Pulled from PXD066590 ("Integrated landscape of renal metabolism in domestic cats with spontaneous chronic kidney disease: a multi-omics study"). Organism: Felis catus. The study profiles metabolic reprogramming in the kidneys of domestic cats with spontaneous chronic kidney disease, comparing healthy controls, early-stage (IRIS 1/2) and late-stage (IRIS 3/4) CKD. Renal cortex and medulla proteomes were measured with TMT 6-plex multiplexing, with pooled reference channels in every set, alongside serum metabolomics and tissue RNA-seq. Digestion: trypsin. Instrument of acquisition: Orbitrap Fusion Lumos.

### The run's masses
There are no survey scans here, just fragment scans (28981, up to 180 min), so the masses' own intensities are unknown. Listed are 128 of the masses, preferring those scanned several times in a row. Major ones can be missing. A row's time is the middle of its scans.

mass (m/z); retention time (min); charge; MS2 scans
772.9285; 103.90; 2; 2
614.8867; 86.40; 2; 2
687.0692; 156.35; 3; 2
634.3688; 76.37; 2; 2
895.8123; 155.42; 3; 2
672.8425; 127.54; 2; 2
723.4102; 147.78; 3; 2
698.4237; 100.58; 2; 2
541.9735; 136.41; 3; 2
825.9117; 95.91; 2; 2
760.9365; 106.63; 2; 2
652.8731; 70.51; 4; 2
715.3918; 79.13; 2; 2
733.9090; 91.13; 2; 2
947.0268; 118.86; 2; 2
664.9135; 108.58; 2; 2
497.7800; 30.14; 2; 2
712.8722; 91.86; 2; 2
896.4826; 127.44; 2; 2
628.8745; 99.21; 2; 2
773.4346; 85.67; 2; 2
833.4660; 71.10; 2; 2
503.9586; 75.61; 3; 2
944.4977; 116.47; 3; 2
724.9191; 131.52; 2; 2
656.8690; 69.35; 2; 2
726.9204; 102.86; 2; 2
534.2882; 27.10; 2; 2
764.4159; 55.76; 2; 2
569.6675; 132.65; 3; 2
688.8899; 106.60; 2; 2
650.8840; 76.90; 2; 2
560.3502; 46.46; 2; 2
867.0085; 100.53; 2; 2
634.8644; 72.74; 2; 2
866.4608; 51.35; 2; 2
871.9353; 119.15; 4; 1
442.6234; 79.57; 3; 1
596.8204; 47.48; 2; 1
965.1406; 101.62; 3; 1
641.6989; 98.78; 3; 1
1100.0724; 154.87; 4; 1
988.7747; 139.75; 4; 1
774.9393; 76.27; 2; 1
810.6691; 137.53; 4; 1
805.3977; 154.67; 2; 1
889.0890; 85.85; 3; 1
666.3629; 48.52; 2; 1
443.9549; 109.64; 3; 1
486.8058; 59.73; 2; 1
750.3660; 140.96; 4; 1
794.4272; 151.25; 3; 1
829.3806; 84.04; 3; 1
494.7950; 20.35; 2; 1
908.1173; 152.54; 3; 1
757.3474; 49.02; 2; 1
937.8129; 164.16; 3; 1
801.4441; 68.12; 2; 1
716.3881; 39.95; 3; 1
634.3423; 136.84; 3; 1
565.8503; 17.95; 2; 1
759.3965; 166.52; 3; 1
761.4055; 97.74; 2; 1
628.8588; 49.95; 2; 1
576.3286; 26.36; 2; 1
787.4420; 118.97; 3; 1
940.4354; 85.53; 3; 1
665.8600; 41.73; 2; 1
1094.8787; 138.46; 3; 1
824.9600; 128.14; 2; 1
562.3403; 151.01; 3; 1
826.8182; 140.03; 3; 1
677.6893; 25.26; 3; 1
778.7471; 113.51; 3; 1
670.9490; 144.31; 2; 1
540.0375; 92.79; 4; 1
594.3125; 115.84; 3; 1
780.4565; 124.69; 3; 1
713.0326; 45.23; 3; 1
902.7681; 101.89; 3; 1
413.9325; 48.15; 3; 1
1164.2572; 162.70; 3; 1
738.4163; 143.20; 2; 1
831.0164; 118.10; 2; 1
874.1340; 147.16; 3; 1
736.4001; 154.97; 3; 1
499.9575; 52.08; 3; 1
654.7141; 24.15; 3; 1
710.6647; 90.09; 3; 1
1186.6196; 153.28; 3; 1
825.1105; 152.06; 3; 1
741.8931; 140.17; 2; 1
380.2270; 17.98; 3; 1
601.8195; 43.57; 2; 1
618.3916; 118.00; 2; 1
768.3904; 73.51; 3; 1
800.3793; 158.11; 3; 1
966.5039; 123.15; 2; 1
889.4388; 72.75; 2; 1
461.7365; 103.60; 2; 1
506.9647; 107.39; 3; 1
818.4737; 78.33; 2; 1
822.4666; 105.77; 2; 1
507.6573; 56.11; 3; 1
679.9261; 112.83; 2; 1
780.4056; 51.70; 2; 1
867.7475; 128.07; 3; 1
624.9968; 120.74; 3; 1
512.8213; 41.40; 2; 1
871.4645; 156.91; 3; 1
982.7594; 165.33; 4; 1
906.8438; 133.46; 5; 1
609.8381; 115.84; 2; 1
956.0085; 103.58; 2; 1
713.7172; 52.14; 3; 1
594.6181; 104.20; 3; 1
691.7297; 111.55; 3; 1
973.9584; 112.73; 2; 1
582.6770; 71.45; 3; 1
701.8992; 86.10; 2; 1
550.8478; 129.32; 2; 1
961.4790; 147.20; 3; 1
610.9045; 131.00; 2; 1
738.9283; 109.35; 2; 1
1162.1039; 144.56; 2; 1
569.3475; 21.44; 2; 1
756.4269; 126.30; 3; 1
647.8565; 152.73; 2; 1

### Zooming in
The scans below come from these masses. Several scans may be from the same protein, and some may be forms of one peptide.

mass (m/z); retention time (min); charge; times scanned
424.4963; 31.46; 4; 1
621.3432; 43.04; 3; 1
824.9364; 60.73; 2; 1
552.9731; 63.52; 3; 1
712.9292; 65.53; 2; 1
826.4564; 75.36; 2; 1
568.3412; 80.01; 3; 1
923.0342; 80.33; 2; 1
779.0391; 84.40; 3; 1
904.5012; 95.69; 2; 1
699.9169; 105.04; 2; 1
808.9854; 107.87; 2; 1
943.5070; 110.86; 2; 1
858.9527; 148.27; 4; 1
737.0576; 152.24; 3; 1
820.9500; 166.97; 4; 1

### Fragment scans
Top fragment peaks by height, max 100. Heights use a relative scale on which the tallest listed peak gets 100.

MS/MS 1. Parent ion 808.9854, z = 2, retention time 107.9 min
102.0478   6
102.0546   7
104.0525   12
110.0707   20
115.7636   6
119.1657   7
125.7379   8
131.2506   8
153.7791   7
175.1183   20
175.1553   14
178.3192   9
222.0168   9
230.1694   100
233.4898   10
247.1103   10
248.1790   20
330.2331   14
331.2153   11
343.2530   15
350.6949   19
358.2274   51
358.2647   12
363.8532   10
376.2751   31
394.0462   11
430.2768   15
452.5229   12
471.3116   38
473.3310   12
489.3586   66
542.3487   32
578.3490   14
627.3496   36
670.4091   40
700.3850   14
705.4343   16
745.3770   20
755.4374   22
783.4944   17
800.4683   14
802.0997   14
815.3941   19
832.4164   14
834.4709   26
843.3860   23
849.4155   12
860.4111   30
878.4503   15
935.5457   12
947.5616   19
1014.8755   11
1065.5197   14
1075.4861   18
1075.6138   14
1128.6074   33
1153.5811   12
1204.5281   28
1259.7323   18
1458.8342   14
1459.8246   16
Peak assignments: 376.2751 = y1+, 489.3586 = y2+, 705.4343 = y4+, 834.4709 = y5+, 947.5616 = y6+, 1075.6138 = y7+, 1259.7323 = y9+, 358.2274 = b1+, 471.3116 = b2+, 542.3487 = b3+, 670.4091 = b4+, 783.4944 = b5+, 1128.6074 = b8+, 358.2647 = y1-H2O+, 330.2331 = a1+, 800.4683 = parent-NH3++, 102.0546 = Imm-E, 230.1694 = tag ion
Matches:
  [TMT6plex]-QLAQIETDLK[TMT6plex]	very strong

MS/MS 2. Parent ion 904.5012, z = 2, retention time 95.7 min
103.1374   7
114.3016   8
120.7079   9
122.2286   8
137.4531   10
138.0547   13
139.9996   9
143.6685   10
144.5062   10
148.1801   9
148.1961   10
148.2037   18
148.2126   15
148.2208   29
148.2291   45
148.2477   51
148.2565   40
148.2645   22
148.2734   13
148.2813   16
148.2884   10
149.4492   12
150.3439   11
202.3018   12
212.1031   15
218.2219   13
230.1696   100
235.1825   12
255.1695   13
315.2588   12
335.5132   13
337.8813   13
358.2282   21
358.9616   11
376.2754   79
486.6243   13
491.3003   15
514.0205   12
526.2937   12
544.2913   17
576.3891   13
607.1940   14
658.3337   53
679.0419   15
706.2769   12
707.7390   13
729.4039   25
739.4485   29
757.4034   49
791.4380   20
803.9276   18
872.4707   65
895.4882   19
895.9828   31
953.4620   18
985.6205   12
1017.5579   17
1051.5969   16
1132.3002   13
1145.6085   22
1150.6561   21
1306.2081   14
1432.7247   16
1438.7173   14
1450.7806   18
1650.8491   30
Peak assignments: 376.2754 = y1+, 491.3003 = y2+, 791.4380 = y5+, 1051.5969 = y7+, 1150.6561 = y8+, 1450.7806 = y11+, 358.2282 = b1+, 544.2913 = b3+, 658.3337 = b4+, 757.4034 = b5+, 1017.5579 = b7+, 1145.6085 = b8+, 1432.7247 = b11+, 729.4039 = a5+, 895.4882 = parent-H2O++, 895.9828 = parent-NH3++, 230.1696 = tag ion
Matches:
  [TMT6plex]-QGENVFLQATDK[TMT6plex]	very strong

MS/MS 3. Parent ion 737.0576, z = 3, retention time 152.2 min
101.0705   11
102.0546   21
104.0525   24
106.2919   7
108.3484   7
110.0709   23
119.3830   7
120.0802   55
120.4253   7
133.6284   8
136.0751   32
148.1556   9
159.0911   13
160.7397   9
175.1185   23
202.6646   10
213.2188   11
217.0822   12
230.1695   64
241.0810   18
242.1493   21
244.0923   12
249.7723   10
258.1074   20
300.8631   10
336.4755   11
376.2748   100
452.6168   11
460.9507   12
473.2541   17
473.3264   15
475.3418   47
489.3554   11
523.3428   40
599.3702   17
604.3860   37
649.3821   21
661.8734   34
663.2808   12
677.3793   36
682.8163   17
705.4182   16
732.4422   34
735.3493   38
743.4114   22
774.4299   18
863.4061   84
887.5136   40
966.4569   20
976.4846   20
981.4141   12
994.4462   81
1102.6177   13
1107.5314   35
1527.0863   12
Peak assignments: 376.2748 = y1+, 475.3418 = y2+, 604.3860 = y3+, 732.4422 = y4+, 1102.6177 = y7+, 473.2541 = b2+, 735.3493 = b4+, 863.4061 = b5+, 994.4462 = b6+, 1107.5314 = b7+, 966.4569 = a6+, 242.1493 = internal LQ, 244.0923 = internal DQ, 258.1074 = internal QE, 101.0705 = Imm-Q, 102.0546 = Imm-E, 104.0525 = Imm-M, 120.0802 = Imm-F, 230.1695 = tag ion
Matches:
  [TMT6plex]-QDFDQMLQEIQEVK[TMT6plex]	very strong

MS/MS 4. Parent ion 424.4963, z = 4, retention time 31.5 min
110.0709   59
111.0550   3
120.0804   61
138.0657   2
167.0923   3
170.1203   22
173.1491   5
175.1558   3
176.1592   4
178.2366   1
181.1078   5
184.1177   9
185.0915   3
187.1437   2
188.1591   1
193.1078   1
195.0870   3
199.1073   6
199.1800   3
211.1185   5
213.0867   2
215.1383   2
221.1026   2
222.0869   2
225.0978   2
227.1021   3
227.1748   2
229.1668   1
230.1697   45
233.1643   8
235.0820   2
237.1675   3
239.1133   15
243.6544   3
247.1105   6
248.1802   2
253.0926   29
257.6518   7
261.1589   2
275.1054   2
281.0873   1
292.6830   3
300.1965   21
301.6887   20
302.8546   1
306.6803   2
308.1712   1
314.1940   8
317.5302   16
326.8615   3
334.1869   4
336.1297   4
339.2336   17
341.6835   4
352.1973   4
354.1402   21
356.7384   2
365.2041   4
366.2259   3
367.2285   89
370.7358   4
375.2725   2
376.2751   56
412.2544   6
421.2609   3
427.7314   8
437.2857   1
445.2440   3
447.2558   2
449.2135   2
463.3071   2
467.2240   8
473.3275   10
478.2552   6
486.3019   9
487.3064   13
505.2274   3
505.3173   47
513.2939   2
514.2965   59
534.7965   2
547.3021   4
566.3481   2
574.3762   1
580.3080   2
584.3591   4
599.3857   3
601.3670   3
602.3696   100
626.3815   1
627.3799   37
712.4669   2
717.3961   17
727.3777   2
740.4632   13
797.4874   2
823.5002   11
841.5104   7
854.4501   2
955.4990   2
Peak assignments: 376.2751 = y1+, 505.3173 = y2+, 602.3696 = y3+, 301.6887 = y3++, 717.3961 = y4+, 854.4501 = y5+, 427.7314 = y5++, 955.4990 = y6+, 478.2552 = y6++, 534.7965 = y7++, 367.2285 = b1+, 184.1177 = b1++, 514.2965 = b2+, 257.6518 = b2++, 627.3799 = b3+, 314.1940 = b3++, 740.4632 = b4+, 370.7358 = b4++, 841.5104 = b5+, 421.2609 = b5++, 326.8615 = b6+++, 547.3021 = b7++, 365.2041 = b7+++, 487.3064 = y2-H2O+, 584.3591 = y3-H2O+, 292.6830 = y3-H2O++, 823.5002 = b5-H2O+, 412.2544 = b5-H2O++, 339.2336 = a1+, 486.3019 = a2+, 599.3857 = a3+, 712.4669 = a4+, 185.0915 = internal DP-CO, 187.1437 = internal IT-CO, 199.1073 = internal PE-CO, 199.1800 = internal II-CO, 211.1185 = internal TH-CO, 213.0867 = internal DP, 215.1383 = internal IT, 221.1026 = internal TH-H2O, 225.0978 = internal HD-CO, 227.1021 = internal PE, 227.1748 = internal II, 233.1643 = internal FI-CO, 239.1133 = internal TH, 253.0926 = internal HD, 261.1589 = internal FI, 334.1869 = internal ITH-H2O, 336.1297 = internal THD-H2O, 352.1973 = internal ITH, 354.1402 = internal THD, 467.2240 = internal ITHD, 110.0709 = Imm-H, 120.0804 = Imm-F, 230.1697 = tag ion
Matches:
  [TMT6plex]-HFIITHDPEK[TMT6plex]	very strong

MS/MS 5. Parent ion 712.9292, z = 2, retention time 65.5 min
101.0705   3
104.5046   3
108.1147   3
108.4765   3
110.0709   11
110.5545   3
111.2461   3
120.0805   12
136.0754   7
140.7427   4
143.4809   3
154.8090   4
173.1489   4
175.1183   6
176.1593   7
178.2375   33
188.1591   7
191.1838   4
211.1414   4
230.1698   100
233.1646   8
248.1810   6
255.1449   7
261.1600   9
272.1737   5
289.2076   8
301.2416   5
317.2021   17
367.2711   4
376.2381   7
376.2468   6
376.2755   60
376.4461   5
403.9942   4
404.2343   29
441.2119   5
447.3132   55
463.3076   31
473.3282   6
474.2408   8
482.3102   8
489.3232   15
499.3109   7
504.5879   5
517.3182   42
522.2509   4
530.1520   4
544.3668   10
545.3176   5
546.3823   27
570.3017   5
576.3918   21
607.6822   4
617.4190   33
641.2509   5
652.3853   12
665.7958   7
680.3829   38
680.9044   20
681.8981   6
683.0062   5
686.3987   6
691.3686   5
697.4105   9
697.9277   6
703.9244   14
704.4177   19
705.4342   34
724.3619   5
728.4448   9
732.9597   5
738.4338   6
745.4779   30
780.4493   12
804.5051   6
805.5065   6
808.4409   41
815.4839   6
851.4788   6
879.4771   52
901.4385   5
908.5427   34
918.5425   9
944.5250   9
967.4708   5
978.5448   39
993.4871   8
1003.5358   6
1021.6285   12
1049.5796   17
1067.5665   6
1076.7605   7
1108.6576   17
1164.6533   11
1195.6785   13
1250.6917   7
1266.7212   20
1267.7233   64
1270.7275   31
Peak assignments: 376.2755 = y1+, 447.3132 = y2+, 546.3823 = y3+, 617.4190 = y4+, 745.4779 = y5+, 908.5427 = y6+, 1021.6285 = y7+, 1108.6576 = y8+, 317.2021 = b1+, 404.2343 = b2+, 517.3182 = b3+, 680.3829 = b4+, 808.4409 = b5+, 879.4771 = b6+, 978.5448 = b7+, 1049.5796 = b8+, 728.4448 = y5-NH3+, 499.3109 = b3-H2O+, 289.2076 = a1+, 376.2381 = a2+, 489.3232 = a3+, 652.3853 = a4+, 780.4493 = a5+, 851.4788 = a6+, 703.9244 = parent-H2O++, 704.4177 = parent-NH3++, 101.0705 = Imm-Q, 136.0754 = Imm-Y, 230.1698 = tag ion
Matches:
  [TMT6plex]-SSLYQAVAK[TMT6plex]	very strong

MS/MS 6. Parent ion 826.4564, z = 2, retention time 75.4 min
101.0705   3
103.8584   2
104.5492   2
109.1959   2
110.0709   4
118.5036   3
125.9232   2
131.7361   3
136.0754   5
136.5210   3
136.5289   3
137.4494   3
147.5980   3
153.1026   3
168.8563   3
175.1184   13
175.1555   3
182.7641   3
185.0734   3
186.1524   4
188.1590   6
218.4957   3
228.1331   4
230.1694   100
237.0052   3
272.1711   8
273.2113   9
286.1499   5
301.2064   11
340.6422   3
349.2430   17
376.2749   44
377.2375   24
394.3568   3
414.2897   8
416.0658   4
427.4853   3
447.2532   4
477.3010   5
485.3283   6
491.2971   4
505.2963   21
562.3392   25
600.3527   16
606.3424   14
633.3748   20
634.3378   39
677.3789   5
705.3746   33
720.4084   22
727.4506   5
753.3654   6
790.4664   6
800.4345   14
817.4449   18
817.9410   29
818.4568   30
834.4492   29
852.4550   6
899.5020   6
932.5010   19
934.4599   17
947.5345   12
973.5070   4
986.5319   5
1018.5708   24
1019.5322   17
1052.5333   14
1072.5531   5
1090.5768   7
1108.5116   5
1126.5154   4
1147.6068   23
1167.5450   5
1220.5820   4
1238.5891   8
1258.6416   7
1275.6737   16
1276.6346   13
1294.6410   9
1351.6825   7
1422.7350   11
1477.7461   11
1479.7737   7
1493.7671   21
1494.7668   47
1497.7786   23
Peak assignments: 376.2749 = y1+, 562.3392 = y3+, 633.3748 = y4+, 720.4084 = y5+, 834.4492 = y6+, 947.5345 = y7+, 1018.5708 = y8+, 1275.6737 = y10+, 377.2375 = b1+, 505.2963 = b2+, 634.3378 = b3+, 705.3746 = b4+, 818.4568 = b5+, 932.5010 = b6+, 1019.5322 = b7+, 1090.5768 = b8+, 1276.6346 = b10+, 1072.5531 = b8-H2O+, 349.2430 = a1+, 477.3010 = a2+, 606.3424 = a3+, 677.3789 = a4+, 790.4664 = a5+, 817.4449 = parent-H2O++, 817.9410 = parent-NH3++, 228.1331 = internal LN, 101.0705 = Imm-Q, 230.1694 = tag ion
Matches:
  [TMT6plex]-FQEALNSAGEK[TMT6plex]	very strong

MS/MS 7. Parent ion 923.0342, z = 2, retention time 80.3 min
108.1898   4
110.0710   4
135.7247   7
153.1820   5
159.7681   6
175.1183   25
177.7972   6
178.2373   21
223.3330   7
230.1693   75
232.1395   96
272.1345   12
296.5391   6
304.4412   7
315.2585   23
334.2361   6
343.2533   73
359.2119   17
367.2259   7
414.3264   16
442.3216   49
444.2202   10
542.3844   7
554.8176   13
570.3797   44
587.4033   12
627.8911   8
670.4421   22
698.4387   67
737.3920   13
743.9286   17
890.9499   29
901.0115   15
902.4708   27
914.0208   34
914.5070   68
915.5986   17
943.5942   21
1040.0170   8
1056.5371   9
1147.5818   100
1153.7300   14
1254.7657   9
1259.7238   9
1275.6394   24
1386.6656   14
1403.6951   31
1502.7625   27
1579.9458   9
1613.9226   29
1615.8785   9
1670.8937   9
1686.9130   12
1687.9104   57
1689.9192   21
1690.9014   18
Peak assignments: 175.1183 = y1+, 232.1395 = y2+, 444.2202 = y4+, 902.4708 = y8+, 1259.7238 = y9+, 743.9286 = y11++, 359.2119 = b1+, 943.5942 = b4+, 1153.7300 = b6+, 1254.7657 = b7+, 627.8911 = b7++, 1613.9226 = b10+, 915.5986 = a4+, 914.0208 = parent-H2O++, 230.1693 = tag ion
Matches:
  [TMT6plex]-ELNK[TMT6plex]PITFPDGR	very strong

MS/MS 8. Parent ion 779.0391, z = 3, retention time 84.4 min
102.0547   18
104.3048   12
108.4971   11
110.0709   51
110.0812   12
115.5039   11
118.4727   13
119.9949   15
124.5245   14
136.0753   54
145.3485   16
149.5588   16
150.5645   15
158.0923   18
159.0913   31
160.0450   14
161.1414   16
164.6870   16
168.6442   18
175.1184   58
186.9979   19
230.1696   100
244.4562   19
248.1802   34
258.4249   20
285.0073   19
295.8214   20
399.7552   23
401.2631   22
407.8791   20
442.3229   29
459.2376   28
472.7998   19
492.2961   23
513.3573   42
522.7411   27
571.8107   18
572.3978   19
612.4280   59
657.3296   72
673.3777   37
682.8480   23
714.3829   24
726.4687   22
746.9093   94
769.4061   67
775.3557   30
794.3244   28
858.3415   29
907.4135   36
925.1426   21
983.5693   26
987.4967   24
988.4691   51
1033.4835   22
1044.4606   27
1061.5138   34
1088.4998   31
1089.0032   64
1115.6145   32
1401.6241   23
Peak assignments: 175.1184 = y1+, 657.3296 = y7+, 492.2961 = b2+, 769.4061 = b4+, 1061.5138 = b6+, 158.0923 = y1-NH3+, 102.0547 = Imm-E, 136.0753 = Imm-Y, 230.1696 = tag ion
Matches:
  [TMT6plex]-YVYNYEAESSSGVPGAADAR	strong

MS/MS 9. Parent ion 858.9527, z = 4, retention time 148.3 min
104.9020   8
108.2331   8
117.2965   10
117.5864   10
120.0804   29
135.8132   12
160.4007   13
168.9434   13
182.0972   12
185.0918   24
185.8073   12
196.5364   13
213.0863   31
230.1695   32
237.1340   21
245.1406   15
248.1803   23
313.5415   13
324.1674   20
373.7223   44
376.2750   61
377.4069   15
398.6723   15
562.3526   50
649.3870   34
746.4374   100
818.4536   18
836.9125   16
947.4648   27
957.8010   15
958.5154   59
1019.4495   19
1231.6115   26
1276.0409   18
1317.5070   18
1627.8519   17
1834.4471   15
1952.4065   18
Peak assignments: 376.2750 = y1+, 562.3526 = y2+, 649.3870 = y3+, 746.4374 = y4+, 373.7223 = y4++, 958.5154 = y6+, 237.1340 = b2+, 324.1674 = b3+, 947.4648 = b10+, 185.0918 = internal SP, 213.0863 = internal PD, 120.0804 = Imm-F, 230.1695 = tag ion
Matches:
  VHSPNAANVGLALVSGYNLFHEAIPDPSWK[TMT6plex]	strong

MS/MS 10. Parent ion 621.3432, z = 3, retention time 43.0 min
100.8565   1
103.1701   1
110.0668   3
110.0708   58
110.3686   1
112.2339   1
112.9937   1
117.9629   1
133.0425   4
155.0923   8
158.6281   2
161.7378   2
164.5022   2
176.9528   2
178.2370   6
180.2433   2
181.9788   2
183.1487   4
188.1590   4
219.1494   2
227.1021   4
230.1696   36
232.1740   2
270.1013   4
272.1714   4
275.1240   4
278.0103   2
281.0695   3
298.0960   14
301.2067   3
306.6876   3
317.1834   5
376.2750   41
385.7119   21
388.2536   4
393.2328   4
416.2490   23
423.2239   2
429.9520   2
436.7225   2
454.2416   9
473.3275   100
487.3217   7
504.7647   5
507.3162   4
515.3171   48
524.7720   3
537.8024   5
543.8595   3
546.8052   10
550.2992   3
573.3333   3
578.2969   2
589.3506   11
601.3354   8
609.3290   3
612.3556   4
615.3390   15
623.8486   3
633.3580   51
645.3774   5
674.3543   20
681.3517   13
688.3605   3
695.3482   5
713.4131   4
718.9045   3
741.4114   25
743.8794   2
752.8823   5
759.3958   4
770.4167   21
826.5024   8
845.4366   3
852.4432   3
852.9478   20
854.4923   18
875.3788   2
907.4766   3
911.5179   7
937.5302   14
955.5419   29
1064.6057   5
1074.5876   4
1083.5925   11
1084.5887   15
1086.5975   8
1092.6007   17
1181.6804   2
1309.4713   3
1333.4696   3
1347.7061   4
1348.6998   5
Peak assignments: 376.2750 = y1+, 473.3275 = y2+, 633.3580 = y3+, 317.1834 = y3++, 770.4167 = y4+, 385.7119 = y4++, 907.4766 = y5+, 454.2416 = y5++, 504.7647 = y6++, 1347.7061 = y9+, 674.3543 = y9++, 416.2490 = b1+, 515.3171 = b2+, 741.4114 = b4+, 854.4923 = b5+, 955.5419 = b6+, 1092.6007 = b7+, 546.8052 = b7++, 615.3390 = b8++, 695.3482 = b9++, 743.8794 = b10++, 937.5302 = b6-H2O+, 1074.5876 = b7-H2O+, 537.8024 = b7-H2O++, 388.2536 = a1+, 487.3217 = a2+, 713.4131 = a4+, 826.5024 = a5+, 1064.6057 = a7+, 227.1021 = internal PE, 270.1013 = internal HC[Carbamidomethyl]-CO, 275.1240 = internal HH, 298.0960 = internal HC[Carbamidomethyl], 110.0708 = Imm-H, 133.0425 = Imm-C(cam), 230.1696 = tag ion, 1348.6998 = y9+ isotope
Matches:
  [TMT6plex]-WVPEITHHC[Carbamidomethyl]PK[TMT6plex]	very strong

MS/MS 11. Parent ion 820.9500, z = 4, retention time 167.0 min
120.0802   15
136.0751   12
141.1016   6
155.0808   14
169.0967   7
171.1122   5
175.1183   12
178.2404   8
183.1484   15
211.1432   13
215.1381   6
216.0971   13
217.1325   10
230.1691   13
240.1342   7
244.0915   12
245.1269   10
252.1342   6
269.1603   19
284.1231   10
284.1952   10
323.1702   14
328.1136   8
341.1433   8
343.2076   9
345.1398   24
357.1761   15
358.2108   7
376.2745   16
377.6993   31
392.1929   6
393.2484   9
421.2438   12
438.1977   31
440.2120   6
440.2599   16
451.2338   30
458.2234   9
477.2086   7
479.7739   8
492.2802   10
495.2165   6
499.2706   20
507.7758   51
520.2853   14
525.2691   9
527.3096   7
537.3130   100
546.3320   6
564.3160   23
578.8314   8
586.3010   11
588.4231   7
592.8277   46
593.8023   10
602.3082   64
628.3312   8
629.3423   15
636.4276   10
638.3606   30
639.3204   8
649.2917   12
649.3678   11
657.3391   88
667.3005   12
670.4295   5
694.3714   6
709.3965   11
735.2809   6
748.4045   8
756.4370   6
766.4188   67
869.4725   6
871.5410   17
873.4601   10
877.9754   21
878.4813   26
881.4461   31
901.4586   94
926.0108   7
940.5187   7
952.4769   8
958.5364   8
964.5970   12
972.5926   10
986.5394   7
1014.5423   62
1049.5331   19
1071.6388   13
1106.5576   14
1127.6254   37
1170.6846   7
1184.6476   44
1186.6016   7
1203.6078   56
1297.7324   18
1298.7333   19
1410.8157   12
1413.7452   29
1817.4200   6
Peak assignments: 175.1183 = y1+, 343.2076 = y3+, 440.2599 = y4+, 537.3130 = y5+, 269.1603 = y5++, 638.3606 = y6+, 709.3965 = y7+, 766.4188 = y8+, 881.4461 = y9+, 952.4769 = y10+, 1049.5331 = y11+, 525.2691 = y11++, 1106.5576 = y12+, 1203.6078 = y13+, 602.3082 = y13++, 1413.7452 = y15+, 499.2706 = b3+, 586.3010 = b4+, 657.3391 = b5+, 901.4586 = b7+, 1014.5423 = b8+, 1127.6254 = b9+, 1184.6476 = b10+, 1297.7324 = b11+, 1410.8157 = b12+, 520.2853 = y5-NH3+, 748.4045 = y8-H2O+, 629.3423 = a5+, 873.4601 = a7+, 141.1016 = internal AP-CO, 155.0808 = internal PG, 169.0967 = internal AP, 171.1122 = internal LG, 183.1484 = internal LP-CO, 211.1432 = internal LP, 215.1381 = internal LT, 216.0971 = internal TN, 217.1325 = internal PF-CO, 244.0915 = internal NE, 245.1269 = internal PF, 252.1342 = internal PGP, 284.1231 = internal PAD, 284.1952 = internal LLG, 323.1702 = internal PGPA, 341.1433 = internal GPAD, 345.1398 = internal TNE, 357.1761 = internal NEL, 358.2108 = internal PFL, 438.1977 = internal PGPAD, 458.2234 = internal LTNE, 495.2165 = internal PGPADG, 120.0802 = Imm-F, 230.1691 = tag ion, 1298.7333 = b11+ isotope
Matches:
  [TMT6plex]-GPDSAPFLLGLLTNELPLPGPADGATPPPAR	very strong

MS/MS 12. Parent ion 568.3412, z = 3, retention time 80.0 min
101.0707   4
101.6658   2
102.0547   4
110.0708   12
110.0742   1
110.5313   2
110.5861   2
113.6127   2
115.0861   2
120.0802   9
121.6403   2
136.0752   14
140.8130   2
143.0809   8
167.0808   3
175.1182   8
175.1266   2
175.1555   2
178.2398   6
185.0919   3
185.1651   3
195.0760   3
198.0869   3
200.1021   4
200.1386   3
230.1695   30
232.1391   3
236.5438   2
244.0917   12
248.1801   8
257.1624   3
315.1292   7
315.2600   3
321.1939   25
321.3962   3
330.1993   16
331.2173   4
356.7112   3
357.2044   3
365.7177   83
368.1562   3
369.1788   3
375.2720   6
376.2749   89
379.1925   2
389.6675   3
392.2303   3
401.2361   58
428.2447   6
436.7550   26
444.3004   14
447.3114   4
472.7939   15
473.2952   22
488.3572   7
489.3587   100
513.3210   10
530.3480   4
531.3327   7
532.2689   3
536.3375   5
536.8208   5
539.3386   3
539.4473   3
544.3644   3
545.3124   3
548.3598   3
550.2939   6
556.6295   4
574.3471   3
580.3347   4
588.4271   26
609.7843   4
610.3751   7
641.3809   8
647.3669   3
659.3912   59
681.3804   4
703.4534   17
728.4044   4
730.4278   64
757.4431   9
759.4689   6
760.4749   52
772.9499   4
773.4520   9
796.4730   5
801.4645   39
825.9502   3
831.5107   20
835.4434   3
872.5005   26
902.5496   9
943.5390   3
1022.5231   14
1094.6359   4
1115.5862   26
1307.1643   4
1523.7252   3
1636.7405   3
Peak assignments: 376.2749 = y1+, 489.3587 = y2+, 588.4271 = y3+, 703.4534 = y4+, 760.4749 = y5+, 831.5107 = y6+, 902.5496 = y7+, 331.2173 = b1+, 444.3004 = b2+, 531.3327 = b3+, 659.3912 = b4+, 730.4278 = b5+, 801.4645 = b6+, 872.5005 = b7+, 943.5390 = b8+, 1115.5862 = b10+, 513.3210 = b3-H2O+, 641.3809 = b4-H2O+, 115.0861 = internal AA-CO, 143.0809 = internal AA, 200.1021 = internal QA, 244.0917 = internal AGD, 315.1292 = internal AAGD, 101.0707 = Imm-Q, 230.1695 = tag ion
Matches:
  [TMT6plex]-TISQAAAAGDVIK[TMT6plex]	very strong

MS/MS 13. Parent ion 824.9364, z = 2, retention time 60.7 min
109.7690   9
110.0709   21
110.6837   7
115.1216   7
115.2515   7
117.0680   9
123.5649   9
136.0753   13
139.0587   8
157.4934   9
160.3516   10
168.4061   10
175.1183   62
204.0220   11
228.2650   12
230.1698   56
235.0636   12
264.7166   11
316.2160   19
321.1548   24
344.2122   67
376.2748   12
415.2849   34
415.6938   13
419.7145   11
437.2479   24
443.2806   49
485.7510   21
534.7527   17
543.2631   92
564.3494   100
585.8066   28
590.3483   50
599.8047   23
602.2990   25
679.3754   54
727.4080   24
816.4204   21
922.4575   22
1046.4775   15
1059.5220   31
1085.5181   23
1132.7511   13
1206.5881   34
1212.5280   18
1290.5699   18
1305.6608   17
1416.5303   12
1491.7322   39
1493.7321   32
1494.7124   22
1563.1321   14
Peak assignments: 175.1183 = y1+, 564.3494 = y4+, 679.3754 = y5+, 922.4575 = y7+, 1059.5220 = y8+, 1206.5881 = y9+, 1305.6608 = y10+, 344.2122 = b1+, 443.2806 = b2+, 590.3483 = b3+, 727.4080 = b4+, 485.7510 = b6++, 1085.5181 = b7+, 543.2631 = b7++, 599.8047 = b8++, 321.1548 = y2-NH3+, 534.7527 = b7-NH3++, 316.2160 = a1+, 415.2849 = a2+, 816.4204 = parent-NH3++, 110.0709 = Imm-H, 136.0753 = Imm-Y, 230.1698 = tag ion
Matches:
  [TMT6plex]-NVFHQDDIIYR	very strong

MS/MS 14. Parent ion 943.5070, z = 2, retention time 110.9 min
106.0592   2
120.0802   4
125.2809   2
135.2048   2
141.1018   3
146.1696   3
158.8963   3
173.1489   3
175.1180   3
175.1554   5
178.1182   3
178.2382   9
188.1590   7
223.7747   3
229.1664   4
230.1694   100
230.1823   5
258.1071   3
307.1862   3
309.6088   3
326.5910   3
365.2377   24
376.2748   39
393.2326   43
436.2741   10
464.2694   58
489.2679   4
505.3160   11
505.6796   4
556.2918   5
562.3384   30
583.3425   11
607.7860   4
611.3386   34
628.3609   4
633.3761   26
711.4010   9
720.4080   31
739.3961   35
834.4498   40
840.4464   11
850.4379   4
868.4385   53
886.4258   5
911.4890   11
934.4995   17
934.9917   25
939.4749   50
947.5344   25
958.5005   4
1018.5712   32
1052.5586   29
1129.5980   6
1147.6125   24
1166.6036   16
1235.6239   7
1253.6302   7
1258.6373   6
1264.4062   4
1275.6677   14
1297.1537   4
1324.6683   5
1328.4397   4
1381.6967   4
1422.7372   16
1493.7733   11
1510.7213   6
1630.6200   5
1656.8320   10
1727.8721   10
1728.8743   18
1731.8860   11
Against scan 6, this peptide measures about 234.10 Da heavier. Shared peaks include scan 6's y1+, y3+, y4+, y5+, y6+, y7+, y8+ and y10+. Moved by the same mass: scan 6's b1+ to 611.3386 (b3+ here), b2+ to 739.3961 (b4+ here), b3+ to 868.4385 (b5+ here), b4+ to 939.4749 (b6+ here), b5+ to 1052.5586 (b7+ here).
Peak assignments: 376.2748 = y1+, 505.3160 = y2+, 562.3384 = y3+, 633.3761 = y4+, 720.4080 = y5+, 834.4498 = y6+, 947.5344 = y7+, 1018.5712 = y8+, 1147.6125 = y9+, 1275.6677 = y10+, 1422.7372 = y11+, 1493.7733 = y12+, 393.2326 = b1+, 464.2694 = b2+, 611.3386 = b3+, 739.3961 = b4+, 868.4385 = b5+, 939.4749 = b6+, 1052.5586 = b7+, 1166.6036 = b8+, 1253.6302 = b9+, 1324.6683 = b10+, 1381.6967 = b11+, 1510.7213 = b12+, 1129.5980 = y9-H2O+, 1258.6373 = y10-NH3+, 1235.6239 = b9-H2O+, 365.2377 = a1+, 436.2741 = a2+, 583.3425 = a3+, 711.4010 = a4+, 840.4464 = a5+, 934.4995 = parent-H2O++, 934.9917 = parent-NH3++, 258.1071 = internal QE, 120.0802 = Imm-F, 230.1694 = tag ion
Matches:
  [TMT6plex]-YAFQEALNSAGEK[TMT6plex]	very strong

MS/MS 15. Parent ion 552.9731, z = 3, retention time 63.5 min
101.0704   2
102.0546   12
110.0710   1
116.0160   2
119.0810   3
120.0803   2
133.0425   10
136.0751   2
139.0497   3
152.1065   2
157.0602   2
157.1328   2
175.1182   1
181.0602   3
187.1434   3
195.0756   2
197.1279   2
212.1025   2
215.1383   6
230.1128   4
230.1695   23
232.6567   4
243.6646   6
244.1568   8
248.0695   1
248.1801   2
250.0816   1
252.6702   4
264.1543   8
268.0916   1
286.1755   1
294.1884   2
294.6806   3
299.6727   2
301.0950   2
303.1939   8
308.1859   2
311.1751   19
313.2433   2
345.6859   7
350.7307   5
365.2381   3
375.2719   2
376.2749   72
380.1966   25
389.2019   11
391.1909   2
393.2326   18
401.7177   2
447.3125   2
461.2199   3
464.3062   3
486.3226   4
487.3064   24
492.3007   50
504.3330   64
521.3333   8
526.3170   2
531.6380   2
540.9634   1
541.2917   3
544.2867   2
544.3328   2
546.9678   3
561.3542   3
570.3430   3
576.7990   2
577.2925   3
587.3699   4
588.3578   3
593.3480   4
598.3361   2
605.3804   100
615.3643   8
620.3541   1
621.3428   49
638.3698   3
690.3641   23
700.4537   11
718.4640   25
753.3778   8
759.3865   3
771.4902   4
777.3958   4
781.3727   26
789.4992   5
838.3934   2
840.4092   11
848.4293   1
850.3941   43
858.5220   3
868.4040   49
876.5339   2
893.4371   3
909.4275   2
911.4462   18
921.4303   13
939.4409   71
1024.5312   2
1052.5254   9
Peak assignments: 376.2749 = y1+, 504.3330 = y2+, 252.6702 = y2++, 605.3804 = y3+, 303.1939 = y3++, 718.4640 = y4+, 789.4992 = y5+, 876.5339 = y6+, 393.2326 = b1+, 492.3007 = b2+, 621.3428 = b3+, 781.3727 = b4+, 868.4040 = b5+, 939.4409 = b6+, 1052.5254 = b7+, 486.3226 = y2-H2O+, 487.3064 = y2-NH3+, 244.1568 = y2-NH3++, 587.3699 = y3-H2O+, 588.3578 = y3-NH3+, 294.1884 = y3-H2O++, 294.6806 = y3-NH3++, 700.4537 = y4-H2O+, 350.7307 = y4-H2O++, 771.4902 = y5-H2O+, 858.5220 = y6-H2O+, 850.3941 = b5-H2O+, 921.4303 = b6-H2O+, 365.2381 = a1+, 464.3062 = a2+, 593.3480 = a3+, 753.3778 = a4+, 840.4092 = a5+, 911.4462 = a6+, 1024.5312 = a7+, 546.9678 = parent-H2O+++, 187.1434 = internal LT-CO, 197.1279 = internal LT-H2O, 212.1025 = internal TQ-H2O, 215.1383 = internal LT, 230.1128 = internal TQ, 248.0695 = internal C[Carbamidomethyl]S, 286.1755 = internal ALT, 101.0704 = Imm-Q, 102.0546 = Imm-E, 133.0425 = Imm-C(cam), 136.0751 = Imm-Y, 230.1695 = tag ion
Matches:
  [TMT6plex]-YVEC[Carbamidomethyl]SALTQK[TMT6plex]	very strong

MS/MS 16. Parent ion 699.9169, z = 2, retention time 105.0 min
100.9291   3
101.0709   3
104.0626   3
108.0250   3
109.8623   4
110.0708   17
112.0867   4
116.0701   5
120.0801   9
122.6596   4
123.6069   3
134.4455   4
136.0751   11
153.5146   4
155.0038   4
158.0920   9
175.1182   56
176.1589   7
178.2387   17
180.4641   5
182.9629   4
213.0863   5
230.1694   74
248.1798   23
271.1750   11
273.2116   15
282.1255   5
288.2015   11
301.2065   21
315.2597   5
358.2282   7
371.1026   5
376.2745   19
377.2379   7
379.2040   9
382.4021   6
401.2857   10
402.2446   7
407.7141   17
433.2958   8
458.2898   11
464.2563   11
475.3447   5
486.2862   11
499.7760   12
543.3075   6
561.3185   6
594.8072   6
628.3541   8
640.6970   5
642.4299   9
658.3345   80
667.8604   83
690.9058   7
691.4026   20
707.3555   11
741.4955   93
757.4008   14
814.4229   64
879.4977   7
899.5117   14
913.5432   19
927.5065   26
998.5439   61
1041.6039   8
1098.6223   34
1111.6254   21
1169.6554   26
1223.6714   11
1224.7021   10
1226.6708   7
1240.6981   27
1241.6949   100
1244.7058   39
Peak assignments: 175.1182 = y1+, 288.2015 = y2+, 401.2857 = y3+, 642.4299 = y6+, 741.4955 = y7+, 913.5432 = y9+, 1041.6039 = y10+, 1098.6223 = y11+, 301.2065 = b1+, 358.2282 = b2+, 486.2862 = b3+, 543.3075 = b4+, 658.3345 = b5+, 757.4008 = b6+, 814.4229 = b7+, 927.5065 = b8+, 998.5439 = b9+, 1111.6254 = b10+, 1224.7021 = b11+, 158.0920 = y1-NH3+, 271.1750 = y2-NH3+, 273.2116 = a1+, 458.2898 = a3+, 899.5117 = a8+, 690.9058 = parent-H2O++, 691.4026 = parent-NH3++, 101.0709 = Imm-Q, 112.0867 = Imm-R-NH3, 230.1694 = tag ion
Matches:
  [TMT6plex]-AGQGDVGLALLR	very strong

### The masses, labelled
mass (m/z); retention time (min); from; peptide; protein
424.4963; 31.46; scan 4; [TMT6plex]-HFIITHDPEK[TMT6plex]; DAO
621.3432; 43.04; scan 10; [TMT6plex]-WVPEITHHC[Carbamidomethyl]PK[TMT6plex]; CDC42
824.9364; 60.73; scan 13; [TMT6plex]-NVFHQDDIIYR; CYP4A11
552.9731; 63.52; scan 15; [TMT6plex]-YVEC[Carbamidomethyl]SALTQK[TMT6plex]; CDC42
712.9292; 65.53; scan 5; [TMT6plex]-SSLYQAVAK[TMT6plex]; UQCRC2
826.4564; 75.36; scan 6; [TMT6plex]-FQEALNSAGEK[TMT6plex]; Thioredoxin domain-containing protein (A0ABI7Z5B6)
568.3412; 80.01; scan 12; [TMT6plex]-TISQAAAAGDVIK[TMT6plex]; UQCRC2
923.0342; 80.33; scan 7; [TMT6plex]-ELNK[TMT6plex]PITFPDGR; CYP4A11
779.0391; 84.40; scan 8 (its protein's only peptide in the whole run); [TMT6plex]-YVYNYEAESSSGVPGAADAR; APOB (rests on one peptide)
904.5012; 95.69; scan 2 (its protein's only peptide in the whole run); [TMT6plex]-QGENVFLQATDK[TMT6plex]; ADIA (rests on one peptide)
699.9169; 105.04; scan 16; [TMT6plex]-AGQGDVGLALLR; IBA57
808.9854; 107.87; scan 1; [TMT6plex]-QLAQIETDLK[TMT6plex]; ATP6V1C2
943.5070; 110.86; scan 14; [TMT6plex]-YAFQEALNSAGEK[TMT6plex]; Thioredoxin domain-containing protein (A0ABI7Z5B6)
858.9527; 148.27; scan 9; VHSPNAANVGLALVSGYNLFHEAIPDPSWK[TMT6plex]; DAO
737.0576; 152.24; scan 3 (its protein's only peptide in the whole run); [TMT6plex]-QDFDQMLQEIQEVK[TMT6plex]; SLC30A9 (rests on one peptide)
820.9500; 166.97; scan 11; [TMT6plex]-GPDSAPFLLGLLTNELPLPGPADGATPPPAR; IBA57

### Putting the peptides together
- Scans 4 and 9: 2 peptides of D-amino-acid oxidase (DAO, A0ABI8ACL7). These scans cover residues 79-108 and 312-321 of its 447 residues.
- Scans 5 and 12: 2 peptides of Ubiquinol-cytochrome c reductase core protein 2 (UQCRC2, A0ABI7YQ76). These scans cover residues 307-315 and 340-352 of its 453 residues.
- Scans 6 and 14: 2 peptides of Thioredoxin domain-containing protein (A0ABI7Z5B6). These scans cover residues 5-17 of its 66 residues.
- Scans 7 and 13: 2 peptides of Cytochrome P450 family 4 subfamily A member 11 (CYP4A11, A0ABI7ZPL5). These scans cover residues 234-244 and 392-403 of its 510 residues.
- Scans 10 and 15: 2 peptides of Cell division control protein 42 homolog (CDC42, A0ABI8AKJ9). These scans cover residues 97-107 and 154-163 of its 198 residues.
- Scans 11 and 16: 2 peptides of CAF17 C-terminal domain-containing protein (IBA57, A0ABI7ZZ04). These scans cover residues 168-198 and 421-432 of its 465 residues.